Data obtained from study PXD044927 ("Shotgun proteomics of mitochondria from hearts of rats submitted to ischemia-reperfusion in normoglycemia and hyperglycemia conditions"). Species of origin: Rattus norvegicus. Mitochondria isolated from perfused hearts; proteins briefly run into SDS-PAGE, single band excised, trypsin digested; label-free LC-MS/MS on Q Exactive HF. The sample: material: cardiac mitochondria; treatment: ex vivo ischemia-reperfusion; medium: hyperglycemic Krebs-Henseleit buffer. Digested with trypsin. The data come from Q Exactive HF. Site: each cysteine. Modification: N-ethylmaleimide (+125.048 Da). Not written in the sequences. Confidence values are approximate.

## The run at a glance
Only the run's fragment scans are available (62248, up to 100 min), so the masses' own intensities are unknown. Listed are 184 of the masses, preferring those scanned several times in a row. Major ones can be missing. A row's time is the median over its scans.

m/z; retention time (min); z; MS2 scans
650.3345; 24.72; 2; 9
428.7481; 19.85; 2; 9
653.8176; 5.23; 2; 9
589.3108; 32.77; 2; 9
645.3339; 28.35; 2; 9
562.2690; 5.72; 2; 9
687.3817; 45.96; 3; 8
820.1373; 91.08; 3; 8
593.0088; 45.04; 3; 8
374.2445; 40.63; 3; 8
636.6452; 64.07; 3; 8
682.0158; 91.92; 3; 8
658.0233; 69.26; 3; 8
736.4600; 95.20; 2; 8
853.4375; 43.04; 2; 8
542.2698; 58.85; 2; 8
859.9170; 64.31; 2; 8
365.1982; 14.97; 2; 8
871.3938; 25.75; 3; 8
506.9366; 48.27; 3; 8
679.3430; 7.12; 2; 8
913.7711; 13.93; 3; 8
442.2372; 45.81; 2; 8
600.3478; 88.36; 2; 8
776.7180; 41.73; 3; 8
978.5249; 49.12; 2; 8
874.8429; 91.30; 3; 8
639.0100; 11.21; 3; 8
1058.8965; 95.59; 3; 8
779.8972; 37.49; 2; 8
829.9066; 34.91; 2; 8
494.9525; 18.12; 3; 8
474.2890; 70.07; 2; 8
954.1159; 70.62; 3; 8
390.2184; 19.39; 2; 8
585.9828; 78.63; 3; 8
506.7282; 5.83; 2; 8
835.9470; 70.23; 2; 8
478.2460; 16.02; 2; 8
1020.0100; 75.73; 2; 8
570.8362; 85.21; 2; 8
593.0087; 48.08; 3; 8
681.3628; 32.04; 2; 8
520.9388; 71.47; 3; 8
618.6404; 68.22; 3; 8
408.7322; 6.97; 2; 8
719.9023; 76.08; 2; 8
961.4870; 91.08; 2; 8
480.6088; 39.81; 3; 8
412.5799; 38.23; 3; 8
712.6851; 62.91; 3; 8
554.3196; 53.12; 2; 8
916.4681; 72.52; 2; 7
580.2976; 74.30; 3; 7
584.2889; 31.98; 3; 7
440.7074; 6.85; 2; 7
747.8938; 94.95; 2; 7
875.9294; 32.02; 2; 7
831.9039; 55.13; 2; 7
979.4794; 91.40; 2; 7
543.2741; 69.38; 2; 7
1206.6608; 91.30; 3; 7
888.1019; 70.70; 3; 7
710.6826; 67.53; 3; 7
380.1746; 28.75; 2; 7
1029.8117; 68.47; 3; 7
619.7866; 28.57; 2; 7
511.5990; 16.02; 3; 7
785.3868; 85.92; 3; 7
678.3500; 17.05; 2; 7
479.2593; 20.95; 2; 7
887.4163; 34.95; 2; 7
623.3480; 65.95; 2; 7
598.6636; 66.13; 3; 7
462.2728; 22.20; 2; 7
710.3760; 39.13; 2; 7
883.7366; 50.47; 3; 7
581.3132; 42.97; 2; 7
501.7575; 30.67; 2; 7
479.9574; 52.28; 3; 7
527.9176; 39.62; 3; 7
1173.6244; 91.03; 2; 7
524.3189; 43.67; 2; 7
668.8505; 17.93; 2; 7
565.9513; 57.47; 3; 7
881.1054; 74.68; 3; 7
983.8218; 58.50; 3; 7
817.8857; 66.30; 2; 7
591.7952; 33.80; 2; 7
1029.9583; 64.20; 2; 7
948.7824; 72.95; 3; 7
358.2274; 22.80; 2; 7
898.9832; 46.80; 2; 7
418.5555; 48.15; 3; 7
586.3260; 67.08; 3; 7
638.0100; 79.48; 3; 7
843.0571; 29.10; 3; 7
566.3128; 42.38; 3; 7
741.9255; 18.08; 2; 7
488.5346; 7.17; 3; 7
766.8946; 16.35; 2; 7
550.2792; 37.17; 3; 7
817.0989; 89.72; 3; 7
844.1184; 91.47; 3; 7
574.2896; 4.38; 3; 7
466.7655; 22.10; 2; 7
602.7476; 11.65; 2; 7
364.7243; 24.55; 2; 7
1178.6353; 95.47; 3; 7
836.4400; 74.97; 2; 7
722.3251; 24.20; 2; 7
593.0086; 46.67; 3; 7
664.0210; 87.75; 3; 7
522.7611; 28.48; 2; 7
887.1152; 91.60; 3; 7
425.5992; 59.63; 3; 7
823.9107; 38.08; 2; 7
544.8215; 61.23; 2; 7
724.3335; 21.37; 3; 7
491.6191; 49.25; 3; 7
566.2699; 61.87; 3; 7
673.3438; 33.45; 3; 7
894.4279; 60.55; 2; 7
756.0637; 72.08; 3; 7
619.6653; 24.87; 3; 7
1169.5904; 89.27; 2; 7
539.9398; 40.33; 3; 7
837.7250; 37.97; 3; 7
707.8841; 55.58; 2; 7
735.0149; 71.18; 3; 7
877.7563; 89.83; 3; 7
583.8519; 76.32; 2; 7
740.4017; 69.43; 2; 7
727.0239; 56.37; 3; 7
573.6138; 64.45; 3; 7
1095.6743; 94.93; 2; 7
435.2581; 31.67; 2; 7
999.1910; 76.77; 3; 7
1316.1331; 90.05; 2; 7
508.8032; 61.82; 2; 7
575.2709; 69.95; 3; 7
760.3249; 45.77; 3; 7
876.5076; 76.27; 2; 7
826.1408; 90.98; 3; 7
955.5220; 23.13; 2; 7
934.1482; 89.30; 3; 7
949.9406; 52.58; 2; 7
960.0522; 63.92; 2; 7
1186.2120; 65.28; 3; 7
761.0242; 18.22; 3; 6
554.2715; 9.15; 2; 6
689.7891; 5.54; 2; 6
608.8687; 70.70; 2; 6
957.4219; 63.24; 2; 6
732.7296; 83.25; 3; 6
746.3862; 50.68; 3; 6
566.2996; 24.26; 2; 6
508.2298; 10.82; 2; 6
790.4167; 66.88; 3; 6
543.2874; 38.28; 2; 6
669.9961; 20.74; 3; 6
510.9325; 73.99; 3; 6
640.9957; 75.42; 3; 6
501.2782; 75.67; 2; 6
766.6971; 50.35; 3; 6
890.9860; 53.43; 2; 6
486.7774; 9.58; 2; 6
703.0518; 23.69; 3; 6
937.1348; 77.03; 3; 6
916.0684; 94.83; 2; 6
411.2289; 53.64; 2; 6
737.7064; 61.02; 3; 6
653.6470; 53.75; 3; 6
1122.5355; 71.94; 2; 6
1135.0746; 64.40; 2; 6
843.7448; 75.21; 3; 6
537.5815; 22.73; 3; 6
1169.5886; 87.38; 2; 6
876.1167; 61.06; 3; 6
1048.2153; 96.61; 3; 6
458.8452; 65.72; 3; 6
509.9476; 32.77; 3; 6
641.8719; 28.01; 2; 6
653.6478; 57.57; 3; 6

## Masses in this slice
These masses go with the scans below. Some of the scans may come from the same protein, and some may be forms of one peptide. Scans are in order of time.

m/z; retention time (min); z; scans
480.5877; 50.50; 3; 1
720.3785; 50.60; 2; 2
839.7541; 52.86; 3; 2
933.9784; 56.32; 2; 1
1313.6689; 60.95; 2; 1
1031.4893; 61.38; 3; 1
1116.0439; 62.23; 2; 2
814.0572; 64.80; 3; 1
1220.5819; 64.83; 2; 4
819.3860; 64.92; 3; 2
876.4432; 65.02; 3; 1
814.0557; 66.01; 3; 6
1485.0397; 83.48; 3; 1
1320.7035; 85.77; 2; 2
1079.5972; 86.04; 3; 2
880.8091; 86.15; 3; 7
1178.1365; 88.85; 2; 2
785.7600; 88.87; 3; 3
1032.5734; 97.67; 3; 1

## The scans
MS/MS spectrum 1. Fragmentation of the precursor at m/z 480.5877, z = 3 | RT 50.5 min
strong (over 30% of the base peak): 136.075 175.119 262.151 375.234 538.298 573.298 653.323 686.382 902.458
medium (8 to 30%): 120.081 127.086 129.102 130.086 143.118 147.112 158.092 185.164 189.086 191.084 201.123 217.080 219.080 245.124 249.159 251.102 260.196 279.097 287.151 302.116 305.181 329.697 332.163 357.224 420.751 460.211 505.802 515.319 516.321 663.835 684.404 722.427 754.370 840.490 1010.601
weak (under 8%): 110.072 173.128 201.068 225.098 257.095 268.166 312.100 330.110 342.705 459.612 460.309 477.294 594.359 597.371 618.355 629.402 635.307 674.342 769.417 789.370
Peaks accounted for:
136.075,Imm-Y
158.092,y1-NH3
173.128,a2
175.119,y1
189.086,TD-CO internal
201.123,b2
217.080,TD internal
245.124,y2-NH3
251.102,DY-CO internal
262.151,y2
279.097,DY internal
287.151,b5^2+
357.224,b3
375.234,y3
460.211,SRTD internal
538.298,y4
573.298,b5
635.307,y5-H2O
653.323,y5
663.835,y11^2+
686.382,b6
754.370,y6
769.417,b7-H2O
902.458,b8
Leading candidate: LSRTDLTDYLSR
Reliability: confident, 99%
Source protein: Cytochrome b-c1 complex subunit 1, mitochondrial (Uqcrc1, Q68FY0)
Probably co-isolated: M[Oxidation]ALVGLGVSHSILK (3+), giving y1 147.112, b2 219.080, y2 260.196, b3 332.163, y4 460.309, y5 597.371, y6 684.404, y8 840.490, y10 1010.601

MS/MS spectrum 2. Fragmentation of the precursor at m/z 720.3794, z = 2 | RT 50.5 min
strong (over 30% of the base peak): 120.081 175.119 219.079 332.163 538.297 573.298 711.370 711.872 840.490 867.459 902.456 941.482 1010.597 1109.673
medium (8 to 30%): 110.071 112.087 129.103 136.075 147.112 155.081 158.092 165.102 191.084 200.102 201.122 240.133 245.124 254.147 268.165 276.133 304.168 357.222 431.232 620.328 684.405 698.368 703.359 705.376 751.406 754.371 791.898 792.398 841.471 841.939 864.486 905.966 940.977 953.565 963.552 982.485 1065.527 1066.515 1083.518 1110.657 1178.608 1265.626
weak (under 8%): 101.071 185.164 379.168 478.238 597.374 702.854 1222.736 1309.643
The same neutral mass as scan 1, at another charge and at about the same time. The peaks in common include that scan's b2, b3, b5, b8, y1, y4 and y6.
Peaks accounted for:
112.087,Imm-R-NH3
136.075,Imm-Y
158.092,y1-NH3
175.119,y1
201.122,b2
245.124,y2-NH3
357.222,b3
538.297,y4
573.298,b5
620.328,y10^2+
711.370,precursor-H2O^2+
711.872,precursor-NH3^2+
754.371,y6
867.459,y7
902.456,b8
982.485,y8
1065.527,b9
1066.515,y9-NH3
1083.518,y9
1178.608,b10
1265.626,b11
1309.643,y11-NH3
Leading candidate: LSRTDLTDYLSR
Reliability: confident, 99%
Source protein: Cytochrome b-c1 complex subunit 1, mitochondrial (Uqcrc1, Q68FY0)
Probably co-isolated: M[Oxidation]ALVGLGVSHSILK (2+), giving y1 147.112, b2 219.079, b3 332.163, b4 431.232, y5 597.374, y6 684.405, y8 840.490, y10 1010.597, y11 1109.673

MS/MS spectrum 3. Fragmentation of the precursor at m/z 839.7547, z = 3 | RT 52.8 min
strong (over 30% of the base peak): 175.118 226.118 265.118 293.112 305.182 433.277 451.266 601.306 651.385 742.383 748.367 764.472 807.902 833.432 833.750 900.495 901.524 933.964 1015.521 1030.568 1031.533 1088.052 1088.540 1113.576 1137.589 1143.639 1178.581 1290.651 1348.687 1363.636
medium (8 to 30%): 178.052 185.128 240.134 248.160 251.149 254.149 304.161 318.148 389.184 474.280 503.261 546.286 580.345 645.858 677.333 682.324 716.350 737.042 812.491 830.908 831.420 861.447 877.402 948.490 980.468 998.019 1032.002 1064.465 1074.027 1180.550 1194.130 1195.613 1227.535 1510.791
Peaks accounted for:
248.160,y2
265.118,a2
293.112,b2
305.182,y3
433.277,y4
451.266,y8^2+
580.345,y5
645.858,y11^2+
651.385,y6
742.383,y20^3+
764.472,y7
833.750,precursor-H2O^3+
877.402,b15^2+
901.524,y8
933.964,y17^2+
998.019,y18^2+
1030.568,y9
1064.465,b10
1143.639,y10
1227.535,b11
1510.791,y13
Leading candidate: YETEKNNGAGYFLEHLAFKGTK
Reliability: confident, 99%
Source protein: Cytochrome b-c1 complex subunit 1, mitochondrial (Uqcrc1, Q68FY0)

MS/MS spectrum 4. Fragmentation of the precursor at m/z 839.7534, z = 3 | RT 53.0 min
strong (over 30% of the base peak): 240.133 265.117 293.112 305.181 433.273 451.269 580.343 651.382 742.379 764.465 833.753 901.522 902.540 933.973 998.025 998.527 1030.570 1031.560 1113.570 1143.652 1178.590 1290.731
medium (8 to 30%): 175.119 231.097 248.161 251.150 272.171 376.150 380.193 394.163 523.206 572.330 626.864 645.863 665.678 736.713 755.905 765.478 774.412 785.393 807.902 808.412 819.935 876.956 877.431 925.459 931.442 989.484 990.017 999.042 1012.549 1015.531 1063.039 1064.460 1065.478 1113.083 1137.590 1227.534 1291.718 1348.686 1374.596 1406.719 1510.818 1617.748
Same precursor as scan 3 and at about the same time. The peaks in common include that scan's y8^2+, y9, y10, y11^2+, y13, y17^2+, y18^2+ and y20^3+.
Peaks accounted for:
231.097,ET internal
248.161,y2
251.150,HL internal
265.117,a2
293.112,b2
305.181,y3
376.150,b3-H2O
380.193,LEH internal
394.163,b3
433.273,y4
451.269,y8^2+
523.206,b4
572.330,y10^2+
580.343,y5
645.863,y11^2+
651.382,y6
742.379,y20^3+
755.905,y13^2+
764.465,y7
785.393,y21^3+
819.935,y15^2+
833.753,precursor-H2O^3+
876.956,y16^2+
901.522,y8
925.459,y17-NH3^2+
933.973,y17^2+
998.025,y18^2+
998.527,y18^2+ isotope
1012.549,y9-H2O
1030.570,y9
1064.460,b10
1113.083,y20^2+
1143.652,y10
1227.534,b11
1290.731,y11
1374.596,b12
1510.818,y13
Leading candidate: YETEKNNGAGYFLEHLAFKGTK
Reliability: confident, 99%
Source protein: Cytochrome b-c1 complex subunit 1, mitochondrial (Uqcrc1, Q68FY0)

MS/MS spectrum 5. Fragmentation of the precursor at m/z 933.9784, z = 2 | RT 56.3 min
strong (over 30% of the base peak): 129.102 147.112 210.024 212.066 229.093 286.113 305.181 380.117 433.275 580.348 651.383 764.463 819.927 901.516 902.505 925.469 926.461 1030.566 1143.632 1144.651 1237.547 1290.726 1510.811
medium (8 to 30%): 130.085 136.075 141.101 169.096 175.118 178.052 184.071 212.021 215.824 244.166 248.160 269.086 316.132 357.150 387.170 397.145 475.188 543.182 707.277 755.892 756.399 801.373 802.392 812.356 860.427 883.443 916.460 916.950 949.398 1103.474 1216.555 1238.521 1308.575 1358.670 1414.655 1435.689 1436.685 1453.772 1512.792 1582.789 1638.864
Relative to scan 4, the neutral mass is about 650.30 Da lighter. Shared peaks include scan 4's y7, y8, y9, y10, y11, y13, y13^2+ and y15^2+.
Peaks accounted for:
129.102,y1-H2O
130.085,y1-NH3
136.075,Imm-Y
147.112,y1
212.066,b2-NH3
229.093,b2
248.160,y2
269.086,b3-NH3
286.113,b3
305.181,y3
357.150,b4
397.145,b5-NH3
433.275,y4
580.348,y5
651.383,y6
707.277,b7-NH3
755.892,y13^2+
756.399,y13^2+ isotope
764.463,y7
819.927,y15^2+
901.516,y8
925.469,precursor-NH3^2+
949.398,b9-NH3
1030.566,y9
1103.474,b10
1143.632,y10
1216.555,b11
1290.726,y11
1453.772,y12
1510.811,y13
1638.864,y15
Leading candidate: NNGAGYFLEHLAFKGTK
Reliability: confident, 99%
Source protein: Cytochrome b-c1 complex subunit 1, mitochondrial (Uqcrc1, Q68FY0)

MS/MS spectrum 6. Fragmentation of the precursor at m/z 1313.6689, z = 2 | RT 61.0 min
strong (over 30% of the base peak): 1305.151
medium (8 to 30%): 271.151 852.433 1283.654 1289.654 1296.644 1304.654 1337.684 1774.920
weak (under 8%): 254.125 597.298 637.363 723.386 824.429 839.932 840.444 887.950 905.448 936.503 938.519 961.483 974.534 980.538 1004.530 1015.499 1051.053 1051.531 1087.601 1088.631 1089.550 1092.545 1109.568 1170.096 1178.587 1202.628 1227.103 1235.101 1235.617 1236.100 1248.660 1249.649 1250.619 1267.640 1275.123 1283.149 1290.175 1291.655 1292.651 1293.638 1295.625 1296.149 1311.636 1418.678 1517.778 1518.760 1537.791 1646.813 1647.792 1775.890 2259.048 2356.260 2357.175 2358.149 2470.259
Peaks accounted for:
254.125,b2-NH3
271.151,b2
597.298,y5
723.386,b7
824.429,y7
852.433,b8
887.950,y16^2+
961.483,y8
980.538,b9
1015.499,y9-NH3
1051.053,b20^2+
1089.550,y10
1092.545,b10-NH3
1109.568,b10
1170.096,y22-NH3^2+
1178.587,y22^2+
1202.628,y11
1289.654,y12
1304.654,precursor-H2O^2+
1305.151,precursor-NH3^2+
1337.684,b12
1418.678,y13
1517.778,y14
1537.791,b14
1646.813,y15
1774.920,y16
Leading candidate: NRPGNALEKEVESIGAHLNAYSTR
Reliability: confident, 99%
Source protein: Cytochrome b-c1 complex subunit 1, mitochondrial (Uqcrc1, Q68FY0)

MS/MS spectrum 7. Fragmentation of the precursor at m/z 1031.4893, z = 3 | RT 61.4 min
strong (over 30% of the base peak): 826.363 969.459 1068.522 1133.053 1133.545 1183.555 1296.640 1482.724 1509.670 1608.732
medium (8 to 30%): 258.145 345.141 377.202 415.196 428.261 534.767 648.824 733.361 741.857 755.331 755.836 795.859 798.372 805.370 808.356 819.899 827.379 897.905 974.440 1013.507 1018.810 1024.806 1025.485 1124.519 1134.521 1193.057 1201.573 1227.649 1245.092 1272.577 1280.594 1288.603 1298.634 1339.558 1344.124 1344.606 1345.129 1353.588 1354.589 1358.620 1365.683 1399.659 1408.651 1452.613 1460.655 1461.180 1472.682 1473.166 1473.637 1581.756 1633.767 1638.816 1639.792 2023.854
Peaks accounted for:
258.145,b3
345.141,SEQ internal
377.202,y3
415.196,WID internal
534.767,y9^2+
648.824,y11^2+
733.361,y12-NH3^2+
741.857,y12^2+
755.331,b14^2+
755.836,b14^2+ isotope
795.859,b15-H2O^2+
798.372,a8
808.356,b8-H2O
819.899,y14^2+
826.363,b8
897.905,b16^2+
969.459,y8
1024.806,precursor-H2O^3+
1025.485,y17-NH3^2+
1068.522,y9
1124.519,b21-H2O^2+
1133.053,y19^2+
1133.545,b21^2+
1183.555,y10
1193.057,y20-NH3^2+
1201.573,y20^2+
1245.092,y21^2+
1288.603,y22^2+
1296.640,y11
1344.124,y23-NH3^2+
1353.588,b12
1354.589,b12 isotope
1399.659,b25-NH3^2+
1408.651,y24-NH3^2+
1460.655,y25^2+
1472.682,b26^2+
1482.724,y12
1509.670,b14
1608.732,b15
1638.816,y14
Leading candidate: VASEQSSHPTCTVGVWIDVGSRYETEK via the M+2 peak
Reliability: confident, 99%
Source protein: Cytochrome b-c1 complex subunit 1, mitochondrial (Uqcrc1, Q68FY0)

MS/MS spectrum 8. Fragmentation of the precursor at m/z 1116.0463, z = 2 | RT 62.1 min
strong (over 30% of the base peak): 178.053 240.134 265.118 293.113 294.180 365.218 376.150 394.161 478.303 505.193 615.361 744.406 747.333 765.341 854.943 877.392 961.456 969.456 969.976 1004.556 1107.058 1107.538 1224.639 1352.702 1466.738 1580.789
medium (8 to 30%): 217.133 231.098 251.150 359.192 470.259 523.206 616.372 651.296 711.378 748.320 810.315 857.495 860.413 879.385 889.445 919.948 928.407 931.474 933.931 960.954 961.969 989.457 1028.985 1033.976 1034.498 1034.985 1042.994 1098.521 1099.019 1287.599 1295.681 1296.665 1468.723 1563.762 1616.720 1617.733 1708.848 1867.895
Against scan 4, the neutral mass is about 286.16 Da lighter. Recurring here: scan 4's b2, b3 and b4. Shifted by that mass: scan 4's y5 to 294.180 (y2 here), y6 to 365.218 (y3 here), y7 to 478.303 (y4 here), y8 to 615.361 (y5 here), y9 to 744.406 (y6 here).
Peaks accounted for:
231.098,ET internal
251.150,HL internal
265.118,a2
293.113,b2
294.180,y2
359.192,TEK internal
365.218,y3
376.150,b3-H2O
394.161,b3
478.303,y4
505.193,b4-H2O
523.206,b4
615.361,y5
651.296,b5
744.406,y6
747.333,b6-H2O
748.320,b6-NH3
765.341,b6
854.943,y15^2+
857.495,y7
877.392,b15^2+
879.385,b7
933.931,b16^2+
960.954,b17-NH3^2+
961.456,b17-NH3^2+ isotope
969.456,b17^2+
969.976,y17^2+
1004.556,y8
1033.976,b18-H2O^2+
1034.498,y18^2+
1042.994,b18^2+
1107.538,precursor-NH3^2+
1224.639,y10
1295.681,y11
1352.702,y12
1466.738,y13
1563.762,y14-NH3
1580.789,y14
1616.720,b14
1617.733,b14 isotope
Leading candidate: YETEKNNGAGYFLEHLAFK
Reliability: confident, 99%
Source protein: Cytochrome b-c1 complex subunit 1, mitochondrial (Uqcrc1, Q68FY0)

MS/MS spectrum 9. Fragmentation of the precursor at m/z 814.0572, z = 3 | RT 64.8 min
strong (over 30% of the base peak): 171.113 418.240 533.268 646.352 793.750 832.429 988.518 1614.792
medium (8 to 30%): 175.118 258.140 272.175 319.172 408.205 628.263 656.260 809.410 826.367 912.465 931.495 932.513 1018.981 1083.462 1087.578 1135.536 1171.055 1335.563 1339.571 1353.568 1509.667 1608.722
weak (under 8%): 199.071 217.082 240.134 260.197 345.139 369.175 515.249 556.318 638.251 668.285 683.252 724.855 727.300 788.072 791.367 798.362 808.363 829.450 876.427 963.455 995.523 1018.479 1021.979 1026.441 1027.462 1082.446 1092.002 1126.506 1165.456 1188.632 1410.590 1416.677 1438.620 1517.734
Peaks accounted for:
171.113,b2
175.118,y1
199.071,SE-H2O internal
217.082,SE internal
240.134,b3-H2O
258.140,b3
319.172,y3
345.139,SEQ internal
369.175,b4-H2O
408.205,y7-NH3^2+
418.240,y4
515.249,b5
533.268,y5
646.352,y6
668.285,b12-H2O^2+
808.363,b8-H2O
826.367,b8
832.429,y7
876.427,y15^2+
931.495,y8
963.455,y17^2+
988.518,y9
1018.479,y18-H2O^2+
1018.981,y18-NH3^2+
1087.578,y10
1092.002,y19^2+
1126.506,y20-H2O^2+
1135.536,y20^2+
1171.055,y21^2+
1188.632,y11
1335.563,b12-H2O
1353.568,b12
1416.677,y12
1509.667,b14
1517.734,y13
1608.722,b15
1614.792,y14
Leading candidate: VASEQSSHPTCTVGVWIDVGSR
Reliability: confident, 99%
Source protein: Cytochrome b-c1 complex subunit 1, mitochondrial (Uqcrc1, Q68FY0)

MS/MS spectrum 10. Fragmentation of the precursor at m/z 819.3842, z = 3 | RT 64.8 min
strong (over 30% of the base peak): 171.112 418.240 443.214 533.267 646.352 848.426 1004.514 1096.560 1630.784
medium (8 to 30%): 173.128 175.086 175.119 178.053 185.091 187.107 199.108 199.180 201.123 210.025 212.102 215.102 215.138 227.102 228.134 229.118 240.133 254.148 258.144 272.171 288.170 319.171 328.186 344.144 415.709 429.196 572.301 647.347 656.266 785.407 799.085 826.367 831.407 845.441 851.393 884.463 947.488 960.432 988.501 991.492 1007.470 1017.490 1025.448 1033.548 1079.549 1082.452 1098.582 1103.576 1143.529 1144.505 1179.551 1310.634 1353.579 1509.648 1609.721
Compared with scan 9, this peptide measures about 15.98 Da heavier. Shared peaks include that scan's b8, b12, b14, y1, y3, y4, y5 and y6. Moved by the same mass: that scan's y7 to 848.426, y8 to 947.488, y9 to 1004.514, y10 to 1103.576, y14 to 1630.784.
Peaks accounted for:
171.112,b2
175.119,y1
240.133,b3-H2O
258.144,b3
319.171,y3
328.186,IDV internal
415.709,y7-H2O^2+
418.240,y4
533.267,y5
646.352,y6
826.367,b8
831.407,y7-NH3
848.426,y7
947.488,y8
1004.514,y9
1103.576,y10
1143.529,y20^2+
1353.579,b12
1509.648,b14
1630.784,y14
Leading candidate: VASEQSSHPTCTVGVW[Oxidation]IDVGSR
Reliability: fairly confident, 90%
Source protein: Cytochrome b-c1 complex subunit 1, mitochondrial (Uqcrc1, Q68FY0)

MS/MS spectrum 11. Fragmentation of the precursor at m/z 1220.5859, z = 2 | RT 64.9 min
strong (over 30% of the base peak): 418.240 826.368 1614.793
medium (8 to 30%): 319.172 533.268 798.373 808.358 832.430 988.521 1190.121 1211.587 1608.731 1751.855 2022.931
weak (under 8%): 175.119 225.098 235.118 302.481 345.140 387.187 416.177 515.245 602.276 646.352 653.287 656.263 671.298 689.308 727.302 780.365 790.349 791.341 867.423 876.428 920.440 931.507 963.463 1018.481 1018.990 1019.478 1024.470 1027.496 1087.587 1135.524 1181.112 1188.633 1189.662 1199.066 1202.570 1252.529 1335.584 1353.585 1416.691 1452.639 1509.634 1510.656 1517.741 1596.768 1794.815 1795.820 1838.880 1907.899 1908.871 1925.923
Same neutral mass as scan 9, in a different charge state and at about the same time. Shared peaks include scan 9's y10, y11, y12, y13, y14, y15^2+, y17^2+ and y20^2+.
Peaks accounted for:
175.119,y1
225.098,SH internal
235.118,HP internal
319.172,y3
345.140,SEQ internal
387.187,b4
416.177,ASEQ internal
418.240,y4
515.245,b5
533.268,y5
602.276,b6
646.352,y6
671.298,b7-H2O
689.308,b7
798.373,a8
808.358,b8-H2O
826.368,b8
832.430,y7
867.423,y15-H2O^2+
876.428,y15^2+
931.507,y8
963.463,y17^2+
988.521,y9
1018.481,y18-H2O^2+
1018.990,y18-NH3^2+
1024.470,b10
1027.496,y18^2+
1087.587,y10
1135.524,y20^2+
1188.633,y11
1211.587,precursor-H2O^2+
1252.529,b11
1353.585,b12
1416.691,y12
1452.639,b13
1517.741,y13
1596.768,y14-H2O
1608.731,b15
1614.793,y14
1751.855,y15
1794.815,b16
1795.820,b16 isotope
1838.880,y16
1907.899,b17
1908.871,y17-NH3
1925.923,y17
2022.931,b18
Leading candidate: VASEQSSHPTCTVGVWIDVGSR
Reliability: confident, 99%
Source protein: Cytochrome b-c1 complex subunit 1, mitochondrial (Uqcrc1, Q68FY0)

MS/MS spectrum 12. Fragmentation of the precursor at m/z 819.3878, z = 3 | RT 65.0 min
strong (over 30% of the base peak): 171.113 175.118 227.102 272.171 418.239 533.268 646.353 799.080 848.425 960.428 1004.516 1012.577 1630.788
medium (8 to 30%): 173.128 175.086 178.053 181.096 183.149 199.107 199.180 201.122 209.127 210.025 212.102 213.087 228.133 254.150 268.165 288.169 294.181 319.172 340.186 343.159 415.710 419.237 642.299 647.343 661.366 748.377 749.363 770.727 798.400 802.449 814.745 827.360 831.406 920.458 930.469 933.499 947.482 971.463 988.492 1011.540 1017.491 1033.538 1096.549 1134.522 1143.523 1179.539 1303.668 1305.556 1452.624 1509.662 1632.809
Same precursor as scan 10 and at about the same time. Shared peaks include that scan's y4, y5, y6, y7, y8, y9, y14 and y20^2+.
Peaks accounted for:
171.113,b2
175.118,y1
319.172,y3
415.710,y7-H2O^2+
418.239,y4
533.268,y5
646.353,y6
831.406,y7-NH3
848.425,y7
930.469,y8-NH3
947.482,y8
971.463,y17^2+
1004.516,y9
1134.522,y20-H2O^2+
1143.523,y20^2+
1452.624,b13
1509.662,b14
1630.788,y14
Leading candidate: VASEQSSHPTCTVGVW[Oxidation]IDVGSR
Reliability: fairly confident, 90%
Source protein: Cytochrome b-c1 complex subunit 1, mitochondrial (Uqcrc1, Q68FY0)

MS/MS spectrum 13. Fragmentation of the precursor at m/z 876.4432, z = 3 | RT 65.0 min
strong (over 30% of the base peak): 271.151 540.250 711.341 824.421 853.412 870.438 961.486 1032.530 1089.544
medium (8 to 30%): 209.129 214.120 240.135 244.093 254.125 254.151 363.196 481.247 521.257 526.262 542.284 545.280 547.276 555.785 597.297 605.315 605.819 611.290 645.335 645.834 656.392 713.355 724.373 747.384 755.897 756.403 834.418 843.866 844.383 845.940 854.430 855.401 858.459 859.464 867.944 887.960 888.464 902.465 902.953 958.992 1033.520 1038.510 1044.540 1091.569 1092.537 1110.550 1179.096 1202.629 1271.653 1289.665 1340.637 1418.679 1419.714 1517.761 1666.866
Relative to scan 6, the neutral mass is about 0.98 Da heavier. The peaks in common include that scan's y7, y8, y10, y11, y12, y13, y14 and y16^2+. Shifted by that mass, divided by the ion's charge: scan 6's b7 to 724.373, b8 to 853.412, b10 to 1110.550, y22^2+ to 1179.096.
Peaks accounted for:
244.093,GN[Deamidated]A internal
254.125,b2-NH3
271.151,b2
363.196,y3
481.247,y8^2+
526.262,y4
540.250,b5
545.280,y10^2+
547.276,b10-NH3^2+
555.785,b10^2+
597.297,y5
605.315,b11^2+
605.819,b11^2+ isotope
611.290,b6
645.335,y12^2+
645.834,y12^2+ isotope
711.341,y6
713.355,b13^2+
724.373,b7
824.421,y7
853.412,b8
870.438,precursor-H2O^3+
887.960,y16^2+
902.465,b17^2+
958.992,b18^2+
961.486,y8
1032.530,y9
1044.540,y19^2+
1089.544,y10
1092.537,b10-H2O
1110.550,b10
1179.096,y22^2+
1202.629,y11
1271.653,y12-H2O
1289.665,y12
1418.679,y13
1517.761,y14
1666.866,b16
Leading candidate: NRPGN[Deamidated]ALEKEVESIGAHLNAYSTR
Reliability: confident, 98%
Source protein: Cytochrome b-c1 complex subunit 1, mitochondrial (Uqcrc1, Q68FY0)

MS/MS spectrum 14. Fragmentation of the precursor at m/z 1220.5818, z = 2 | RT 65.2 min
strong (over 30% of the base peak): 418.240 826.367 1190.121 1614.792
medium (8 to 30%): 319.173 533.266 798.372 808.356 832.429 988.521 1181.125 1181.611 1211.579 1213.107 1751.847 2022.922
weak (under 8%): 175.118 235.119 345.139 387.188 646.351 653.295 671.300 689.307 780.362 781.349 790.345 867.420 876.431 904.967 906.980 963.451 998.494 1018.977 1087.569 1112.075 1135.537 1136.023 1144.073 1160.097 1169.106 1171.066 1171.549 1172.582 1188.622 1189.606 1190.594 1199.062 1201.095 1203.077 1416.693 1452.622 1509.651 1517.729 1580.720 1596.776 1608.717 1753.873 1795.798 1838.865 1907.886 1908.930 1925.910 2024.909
The same neutral mass as scan 9, in a different charge state and at about the same time. Shared peaks include that scan's y10, y11, y12, y13, y14, y15^2+, y17^2+ and y20^2+.
Peaks accounted for:
175.118,y1
235.119,HP internal
319.173,y3
345.139,SEQ internal
387.188,b4
418.240,y4
533.266,y5
646.351,y6
671.300,b7-H2O
689.307,b7
798.372,a8
808.356,b8-H2O
826.367,b8
832.429,y7
867.420,y15-H2O^2+
876.431,y15^2+
963.451,y17^2+
988.521,y9
1018.977,y18-NH3^2+
1087.569,y10
1135.537,y20^2+
1188.622,y11
1211.579,precursor-H2O^2+
1416.693,y12
1452.622,b13
1509.651,b14
1517.729,y13
1596.776,y14-H2O
1608.717,b15
1614.792,y14
1751.847,y15
1838.865,y16
1907.886,b17
1925.910,y17
2022.922,b18
Leading candidate: VASEQSSHPTCTVGVWIDVGSR
Reliability: confident, 99%
Source protein: Cytochrome b-c1 complex subunit 1, mitochondrial (Uqcrc1, Q68FY0)

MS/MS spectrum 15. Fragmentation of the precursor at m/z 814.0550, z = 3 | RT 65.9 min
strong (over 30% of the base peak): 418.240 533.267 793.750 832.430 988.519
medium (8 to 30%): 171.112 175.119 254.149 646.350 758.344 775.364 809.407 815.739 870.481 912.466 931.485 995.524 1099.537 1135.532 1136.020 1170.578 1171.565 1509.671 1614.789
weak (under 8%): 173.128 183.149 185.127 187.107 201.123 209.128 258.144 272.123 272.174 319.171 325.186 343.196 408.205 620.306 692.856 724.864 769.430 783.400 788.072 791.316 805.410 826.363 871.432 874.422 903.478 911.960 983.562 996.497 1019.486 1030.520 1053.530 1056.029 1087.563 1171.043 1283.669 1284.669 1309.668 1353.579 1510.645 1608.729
Same neutral mass as scan 14, at another charge. The peaks in common include scan 14's y3, y4, y5, y6, y7, y9, y14 and y20^2+.
Peaks accounted for:
171.112,b2
173.128,TV-CO internal
175.119,y1
201.123,TV internal
258.144,b3
272.123,DVG internal
319.171,y3
408.205,y7-NH3^2+
418.240,y4
533.267,y5
646.350,y6
826.363,b8
832.430,y7
988.519,y9
1135.532,y20^2+
1171.043,y21^2+
1353.579,b12
1509.671,b14
1608.729,b15
1614.789,y14
Leading candidate: VASEQSSHPTCTVGVWIDVGSR
Reliability: confident, 99%
Source protein: Cytochrome b-c1 complex subunit 1, mitochondrial (Uqcrc1, Q68FY0)

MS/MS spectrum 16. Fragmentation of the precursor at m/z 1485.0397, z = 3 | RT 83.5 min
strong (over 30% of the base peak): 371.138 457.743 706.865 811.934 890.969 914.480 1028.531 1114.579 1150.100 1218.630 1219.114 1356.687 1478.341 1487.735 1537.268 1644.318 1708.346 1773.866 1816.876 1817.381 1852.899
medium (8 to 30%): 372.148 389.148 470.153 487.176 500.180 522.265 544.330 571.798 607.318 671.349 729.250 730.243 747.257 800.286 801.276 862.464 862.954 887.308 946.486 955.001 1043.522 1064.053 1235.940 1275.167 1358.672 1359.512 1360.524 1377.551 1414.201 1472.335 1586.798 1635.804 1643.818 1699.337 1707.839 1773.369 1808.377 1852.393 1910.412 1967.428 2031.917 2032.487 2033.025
Peaks accounted for:
371.138,b3-H2O
372.148,QEN internal
389.148,b3
457.743,y8^2+
487.176,QEND internal
500.180,b4-H2O
522.265,y9^2+
544.330,y4
571.798,y10^2+
607.318,y11^2+
671.349,y12^2+
706.865,y13^2+
729.250,b6-H2O
730.243,b6-NH3
747.257,b6
800.286,b7-H2O
801.276,b7-NH3
811.934,y15^2+
862.464,y16^2+
887.308,b8-H2O
890.969,y17^2+
914.480,y8
946.486,y18-NH3^2+
955.001,y18^2+
1028.531,y19^2+
1043.522,y9
1064.053,y20^2+
1114.579,y21^2+
1150.100,y22^2+
1218.630,y23^2+
1275.167,y24^2+
1356.687,y25^2+
1360.524,b12-H2O
1414.201,y26^2+
1478.341,precursor-H2O^3+
1487.735,y27^2+
1537.268,y28^2+
1586.798,y29^2+
1635.804,y30-NH3^2+
1644.318,y30^2+
1699.337,y31-H2O^2+
1708.346,y31^2+
1773.866,y32^2+
1808.377,y33-H2O^2+
1817.381,y33^2+
1852.899,y34^2+
1910.412,y35^2+
1967.428,y36^2+
Leading candidate: EMQENDASMQN[Deamidated]VVFDYLHATAFQGTPLAQAVEGPSENVRR via the M+2 peak
Reliability: leaning, 80%
Lower-ranked matches: EMQENDASMQ[Deamidated]NVVFDYLHATAFQGTPLAQAVEGPSENVRR via the M+2 peak - doubtful, 10%
Source protein: Cytochrome b-c1 complex subunit 1, mitochondrial (Uqcrc1, Q68FY0)

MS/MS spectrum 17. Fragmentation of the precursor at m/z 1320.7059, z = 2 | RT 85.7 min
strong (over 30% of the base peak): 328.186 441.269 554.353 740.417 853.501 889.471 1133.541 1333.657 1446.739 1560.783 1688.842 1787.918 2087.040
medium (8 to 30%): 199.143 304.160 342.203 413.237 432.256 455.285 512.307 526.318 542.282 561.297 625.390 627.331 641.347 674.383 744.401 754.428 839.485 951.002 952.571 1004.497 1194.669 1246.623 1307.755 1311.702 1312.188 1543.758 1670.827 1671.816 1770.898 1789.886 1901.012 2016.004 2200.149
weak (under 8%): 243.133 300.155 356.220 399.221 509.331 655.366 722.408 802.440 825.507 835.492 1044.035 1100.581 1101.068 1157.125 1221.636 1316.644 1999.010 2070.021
Peaks accounted for:
199.143,b2
243.133,EL internal
300.155,LAD internal
304.160,y2
328.186,b3
342.203,VEL internal
356.220,ELL internal
399.221,ADIV internal
413.237,LLAD internal
432.256,y3
441.269,b4
455.285,VELL internal
554.353,b5
561.297,y4
625.390,b6
674.383,y5
722.408,b7-H2O
740.417,b7
802.440,y6
825.507,a8
835.492,b8-H2O
853.501,b8
889.471,y7
951.002,y16^2+
952.571,b9
1004.497,y8
1044.035,y18^2+
1100.581,y19^2+
1133.541,y9
1157.125,y20^2+
1194.669,b11
1221.636,y21^2+
1246.623,y10
1307.755,b12
1311.702,precursor-H2O^2+
1312.188,precursor-NH3^2+
1333.657,y11
1446.739,y12
1543.758,y13-NH3
1560.783,y13
1670.827,y14-H2O
1671.816,y14-NH3
1688.842,y14
1770.898,y15-NH3
1787.918,y15
1999.010,y17-NH3
2016.004,y17
2070.021,y18-NH3
2087.040,y18
2200.149,y19
Leading candidate: VVELLADIVQNISLEDSQIEKER
Reliability: confident, 99%
Source protein: Cytochrome b-c1 complex subunit 1, mitochondrial (Uqcrc1, Q68FY0)

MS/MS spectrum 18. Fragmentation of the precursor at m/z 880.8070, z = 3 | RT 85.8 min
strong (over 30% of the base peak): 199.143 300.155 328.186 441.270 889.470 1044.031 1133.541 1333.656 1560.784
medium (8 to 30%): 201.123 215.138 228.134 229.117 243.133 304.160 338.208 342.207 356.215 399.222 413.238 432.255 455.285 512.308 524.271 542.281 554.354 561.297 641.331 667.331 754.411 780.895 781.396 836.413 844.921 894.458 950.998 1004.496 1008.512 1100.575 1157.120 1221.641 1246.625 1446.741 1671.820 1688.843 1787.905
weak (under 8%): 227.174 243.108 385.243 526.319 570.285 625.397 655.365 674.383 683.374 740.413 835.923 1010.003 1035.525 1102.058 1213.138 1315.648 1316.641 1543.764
Same neutral mass as scan 17, in a different charge state and at about the same time. Recurring here: scan 17's y13, y14, y15, y16^2+, y18^2+, y19^2+, y20^2+ and y21^2+.
Peaks accounted for:
199.143,b2
201.123,IS internal
215.138,EL-CO internal
227.174,LL internal
228.134,VQ internal
229.117,VE internal
243.108,QN internal
243.133,EL internal
300.155,LAD internal
304.160,y2
328.186,b3
338.208,ELL-H2O internal
356.215,ELL internal
399.222,ADIV internal
413.238,LLAD internal
432.255,y3
441.270,b4
455.285,VELL internal
554.354,b5
561.297,y4
625.397,b6
667.331,y11^2+
674.383,y5
740.413,b7
780.895,y13^2+
781.396,y13^2+ isotope
835.923,y14-H2O^2+
836.413,y14-NH3^2+
844.921,y14^2+
889.470,y7
894.458,y15^2+
950.998,y16^2+
1004.496,y8
1008.512,y17^2+
1035.525,y18-NH3^2+
1044.031,y18^2+
1100.575,y19^2+
1133.541,y9
1157.120,y20^2+
1221.641,y21^2+
1246.625,y10
1315.648,y11-H2O
1316.641,y11-NH3
1333.656,y11
1446.741,y12
1543.764,y13-NH3
1560.784,y13
1671.820,y14-NH3
1688.843,y14
1787.905,y15
Leading candidate: VVELLADIVQNISLEDSQIEKER
Reliability: confident, 99%
Source protein: Cytochrome b-c1 complex subunit 1, mitochondrial (Uqcrc1, Q68FY0)

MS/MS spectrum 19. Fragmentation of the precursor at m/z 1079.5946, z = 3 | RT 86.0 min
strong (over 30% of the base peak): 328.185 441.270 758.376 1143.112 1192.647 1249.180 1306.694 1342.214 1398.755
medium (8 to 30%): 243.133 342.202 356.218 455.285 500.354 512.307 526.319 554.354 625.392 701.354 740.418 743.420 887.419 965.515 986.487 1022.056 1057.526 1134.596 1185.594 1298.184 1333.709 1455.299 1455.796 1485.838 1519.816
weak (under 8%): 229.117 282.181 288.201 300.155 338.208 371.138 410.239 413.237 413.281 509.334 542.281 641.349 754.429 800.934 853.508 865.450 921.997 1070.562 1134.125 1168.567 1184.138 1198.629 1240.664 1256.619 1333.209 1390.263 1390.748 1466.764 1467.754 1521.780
Relative to scan 18, this peptide measures about 596.36 Da heavier. Shared peaks include scan 18's b3, b4, b5, b6 and b7. Moved by the same mass, divided by the ion's charge: scan 18's y7 to 1485.838 (y12 here), y11^2+ to 965.515 (y16^2+ here), y14^2+ to 1143.112 (y19^2+ here), y15^2+ to 1192.647 (y20^2+ here), y16^2+ to 1249.180 (y21^2+ here).
Peaks accounted for:
229.117,VE internal
243.133,EL internal
288.201,y2
300.155,LAD internal
328.185,b3
338.208,ELL-H2O internal
342.202,VEL internal
356.218,ELL internal
413.237,LLAD internal
441.270,b4
455.285,VELL internal
500.354,y4
554.354,b5
625.392,b6
740.418,b7
743.420,y12^2+
800.934,y13^2+
853.508,b8
865.450,y14^2+
921.997,y15^2+
965.515,y16^2+
1022.056,y17^2+
1070.562,y18-NH3^2+
1134.596,y19-NH3^2+
1143.112,y19^2+
1184.138,y20-NH3^2+
1192.647,y20^2+
1240.664,y21-NH3^2+
1249.180,y21^2+
1298.184,y22-NH3^2+
1306.694,y22^2+
1333.209,y23-H2O^2+
1333.709,y23-NH3^2+
1342.214,y23^2+
1398.755,y24^2+
1455.299,y25^2+
1455.796,y25^2+ isotope
1466.764,b26-NH3^2+
1485.838,y12
1519.816,y26^2+
Leading candidate: VVELLADIVQNISLEDSQIEKERDVILR
Reliability: confident, 99%
Source protein: Cytochrome b-c1 complex subunit 1, mitochondrial (Uqcrc1, Q68FY0)

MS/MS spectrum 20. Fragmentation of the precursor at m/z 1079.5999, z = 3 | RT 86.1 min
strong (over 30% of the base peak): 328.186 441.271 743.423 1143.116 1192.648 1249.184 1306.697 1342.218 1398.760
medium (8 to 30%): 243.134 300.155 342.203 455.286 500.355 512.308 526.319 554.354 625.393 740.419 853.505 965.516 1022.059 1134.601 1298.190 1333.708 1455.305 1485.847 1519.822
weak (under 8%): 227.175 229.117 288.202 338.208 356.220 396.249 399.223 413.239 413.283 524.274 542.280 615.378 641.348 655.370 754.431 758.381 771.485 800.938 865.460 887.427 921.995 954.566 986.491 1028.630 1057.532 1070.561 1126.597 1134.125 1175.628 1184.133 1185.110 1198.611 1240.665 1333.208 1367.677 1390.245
The same precursor as scan 19 and at about the same time. Recurring here: scan 19's y19^2+, y20^2+, y21^2+, y22^2+, y23^2+, y24^2+, y25^2+ and y26^2+.
Peaks accounted for:
227.175,LL internal
229.117,VE internal
243.134,EL internal
288.202,y2
300.155,LAD internal
328.186,b3
338.208,ELL-H2O internal
342.203,VEL internal
356.220,ELL internal
399.223,ADIV internal
413.239,LLAD internal
441.271,b4
455.286,VELL internal
500.355,y4
554.354,b5
615.378,y5
625.393,b6
740.419,b7
743.423,y12^2+
771.485,y6
800.938,y13^2+
853.505,b8
865.460,y14^2+
921.995,y15^2+
965.516,y16^2+
1022.059,y17^2+
1028.630,y8
1070.561,y18-NH3^2+
1134.601,y19-NH3^2+
1143.116,y19^2+
1184.133,y20-NH3^2+
1192.648,y20^2+
1240.665,y21-NH3^2+
1249.184,y21^2+
1298.190,y22-NH3^2+
1306.697,y22^2+
1333.208,y23-H2O^2+
1333.708,y23-NH3^2+
1342.218,y23^2+
1390.245,y24-NH3^2+
1398.760,y24^2+
1455.305,y25^2+
1485.847,y12
1519.822,y26^2+
Leading candidate: VVELLADIVQNISLEDSQIEKERDVILR
Reliability: confident, 99%
Source protein: Cytochrome b-c1 complex subunit 1, mitochondrial (Uqcrc1, Q68FY0)

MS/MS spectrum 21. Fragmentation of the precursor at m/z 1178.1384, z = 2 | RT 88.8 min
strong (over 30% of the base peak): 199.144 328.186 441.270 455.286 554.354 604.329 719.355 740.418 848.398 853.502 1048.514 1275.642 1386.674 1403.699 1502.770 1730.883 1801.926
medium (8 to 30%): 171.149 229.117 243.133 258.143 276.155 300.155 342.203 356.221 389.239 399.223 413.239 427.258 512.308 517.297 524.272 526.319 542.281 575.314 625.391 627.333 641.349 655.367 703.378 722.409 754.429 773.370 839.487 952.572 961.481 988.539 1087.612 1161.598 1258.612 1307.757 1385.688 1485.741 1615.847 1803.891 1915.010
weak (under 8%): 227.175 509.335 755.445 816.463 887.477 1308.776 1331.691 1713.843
Relative to scan 17, the neutral mass is about 285.13 Da lighter. Shared peaks include scan 17's b3, b4, b5, b6, b7, b8, b9 and b12. Shifted by that mass: that scan's y4 to 276.155 (y2 here), y5 to 389.239 (y3 here), y6 to 517.297 (y4 here), y7 to 604.329 (y5 here), y8 to 719.355 (y6 here).
Peaks accounted for:
171.149,a2
199.144,b2
227.175,LL internal
229.117,VE internal
243.133,EL internal
258.143,y2-H2O
276.155,y2
300.155,LAD internal
328.186,b3
342.203,VEL internal
389.239,y3
399.223,ADIV internal
413.239,LLAD internal
427.258,ELLA internal
441.270,b4
455.286,VELL internal
517.297,y4
554.354,b5
604.329,y5
625.391,b6
719.355,y6
722.409,b7-H2O
740.418,b7
848.398,y7
853.502,b8
952.572,b9
961.481,y8
1048.514,y9
1161.598,y10
1258.612,y11-NH3
1275.642,y11
1307.757,b12
1385.688,y12-H2O
1386.674,y12-NH3
1403.699,y12
1485.741,y13-NH3
1502.770,y13
1615.847,y14
1713.843,y15-NH3
1730.883,y15
1801.926,y16
1915.010,y17
Leading candidate: VVELLADIVQNISLEDSQIEK
Reliability: confident, 99%
Source protein: Cytochrome b-c1 complex subunit 1, mitochondrial (Uqcrc1, Q68FY0)

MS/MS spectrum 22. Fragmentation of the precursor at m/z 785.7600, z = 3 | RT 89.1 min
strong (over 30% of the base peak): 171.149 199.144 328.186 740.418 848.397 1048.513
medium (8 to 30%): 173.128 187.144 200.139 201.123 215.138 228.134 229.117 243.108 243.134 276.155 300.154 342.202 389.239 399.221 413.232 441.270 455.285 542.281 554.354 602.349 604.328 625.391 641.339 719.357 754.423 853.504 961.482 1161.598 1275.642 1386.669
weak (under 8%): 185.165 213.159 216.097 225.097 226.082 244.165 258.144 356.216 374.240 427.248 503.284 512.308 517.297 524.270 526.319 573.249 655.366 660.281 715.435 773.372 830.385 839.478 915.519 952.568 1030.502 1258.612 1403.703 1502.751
Same neutral mass as scan 21, in a different charge state and at about the same time. The peaks in common include that scan's y5, y6, y7, y8, y9, y10, y11 and y12.
Peaks accounted for:
171.149,a2
173.128,IS-CO internal
185.165,IV-CO internal
199.144,b2
200.139,VQ-CO internal
201.123,IS internal
213.159,IV internal
215.138,EL-CO internal
216.097,SQ internal
228.134,VQ internal
229.117,VE internal
243.108,QN internal
243.134,EL internal
258.144,y2-H2O
276.155,y2
300.154,LAD internal
328.186,b3
342.202,VEL internal
356.216,ELL internal
389.239,y3
399.221,ADIV internal
441.270,b4
455.285,VELL internal
517.297,y4
554.354,b5
604.328,y5
625.391,b6
719.357,y6
740.418,b7
830.385,y7-H2O
848.397,y7
853.504,b8
952.568,b9
961.482,y8
1030.502,y9-H2O
1048.513,y9
1161.598,y10
1258.612,y11-NH3
1275.642,y11
1386.669,y12-NH3
1403.703,y12
Leading candidate: VVELLADIVQNISLEDSQIEK
Reliability: confident, 99%
Source protein: Cytochrome b-c1 complex subunit 1, mitochondrial (Uqcrc1, Q68FY0)

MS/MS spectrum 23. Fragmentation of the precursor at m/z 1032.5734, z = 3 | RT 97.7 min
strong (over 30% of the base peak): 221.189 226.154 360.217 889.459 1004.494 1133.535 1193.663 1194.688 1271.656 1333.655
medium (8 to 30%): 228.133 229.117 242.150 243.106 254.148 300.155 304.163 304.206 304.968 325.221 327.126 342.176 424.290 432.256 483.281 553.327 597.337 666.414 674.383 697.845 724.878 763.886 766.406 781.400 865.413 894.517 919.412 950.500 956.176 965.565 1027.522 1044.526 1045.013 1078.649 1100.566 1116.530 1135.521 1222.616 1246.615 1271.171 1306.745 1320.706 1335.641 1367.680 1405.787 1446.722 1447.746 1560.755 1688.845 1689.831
Peaks accounted for:
226.154,PK internal
228.133,VQ internal
229.117,b2
242.150,QI internal
243.106,QN internal
300.155,LAD internal
304.163,y2
325.221,PKV internal
342.176,VQN internal
424.290,PKVV internal
432.256,y3
553.327,b5
597.337,b11^2+
666.414,PKVVEL internal
674.383,y5
889.459,y7
894.517,b8
1004.494,y8
1078.649,b10
1100.566,y19^2+
1116.530,y9-NH3
1133.535,y9
1193.663,b11
1246.615,y10
1271.171,y22^2+
1306.745,b12
1320.706,y23^2+
1333.655,y11
1446.722,y12
1560.755,y13
1688.845,y14
Leading candidate: DLPKVVELLADIVQNISLEDSQIEKER via the M+2 peak
Reliability: fairly confident, 90%
Source protein: Cytochrome b-c1 complex subunit 1, mitochondrial (Uqcrc1, Q68FY0)

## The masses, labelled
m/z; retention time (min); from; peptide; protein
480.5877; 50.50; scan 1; LSRTDLTDYLSR; Uqcrc1
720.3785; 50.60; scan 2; LSRTDLTDYLSR; Uqcrc1
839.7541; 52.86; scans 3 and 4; YETEKNNGAGYFLEHLAFKGTK; Uqcrc1
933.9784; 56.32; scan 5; NNGAGYFLEHLAFKGTK; Uqcrc1
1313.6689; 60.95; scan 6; NRPGNALEKEVESIGAHLNAYSTR; Uqcrc1
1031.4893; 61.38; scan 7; VASEQSSHPTCTVGVWIDVGSRYETEK via the M+2 peak; Uqcrc1
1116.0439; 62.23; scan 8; YETEKNNGAGYFLEHLAFK; Uqcrc1
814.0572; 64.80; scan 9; VASEQSSHPTCTVGVWIDVGSR; Uqcrc1
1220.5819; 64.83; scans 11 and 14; VASEQSSHPTCTVGVWIDVGSR; Uqcrc1
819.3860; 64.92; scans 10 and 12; VASEQSSHPTCTVGVW[Oxidation]IDVGSR; Uqcrc1
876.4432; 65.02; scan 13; NRPGN[Deamidated]ALEKEVESIGAHLNAYSTR; Uqcrc1
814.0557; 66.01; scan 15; VASEQSSHPTCTVGVWIDVGSR; Uqcrc1
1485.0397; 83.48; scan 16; EMQENDASMQN[Deamidated]VVFDYLHATAFQGTPLAQAVEGPSENVRR via the M+2 peak (uncertain); Uqcrc1
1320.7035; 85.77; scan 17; VVELLADIVQNISLEDSQIEKER; Uqcrc1
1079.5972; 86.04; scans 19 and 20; VVELLADIVQNISLEDSQIEKERDVILR; Uqcrc1
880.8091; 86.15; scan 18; VVELLADIVQNISLEDSQIEKER; Uqcrc1
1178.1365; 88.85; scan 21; VVELLADIVQNISLEDSQIEK; Uqcrc1
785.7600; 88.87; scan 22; VVELLADIVQNISLEDSQIEK; Uqcrc1
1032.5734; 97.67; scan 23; DLPKVVELLADIVQNISLEDSQIEKER via the M+2 peak; Uqcrc1

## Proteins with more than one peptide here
- Scans 1, 2, 3, 4, 5, 6, 7, 8, 9, 10, 11, 12, 13, 14, 15, 16, 17, 18, 19, 20, 21, 22 and 23: 12 peptides of Cytochrome b-c1 complex subunit 1, mitochondrial (Uqcrc1, Q68FY0). These scans cover residues 59-126 and 139-222 of its 480 residues.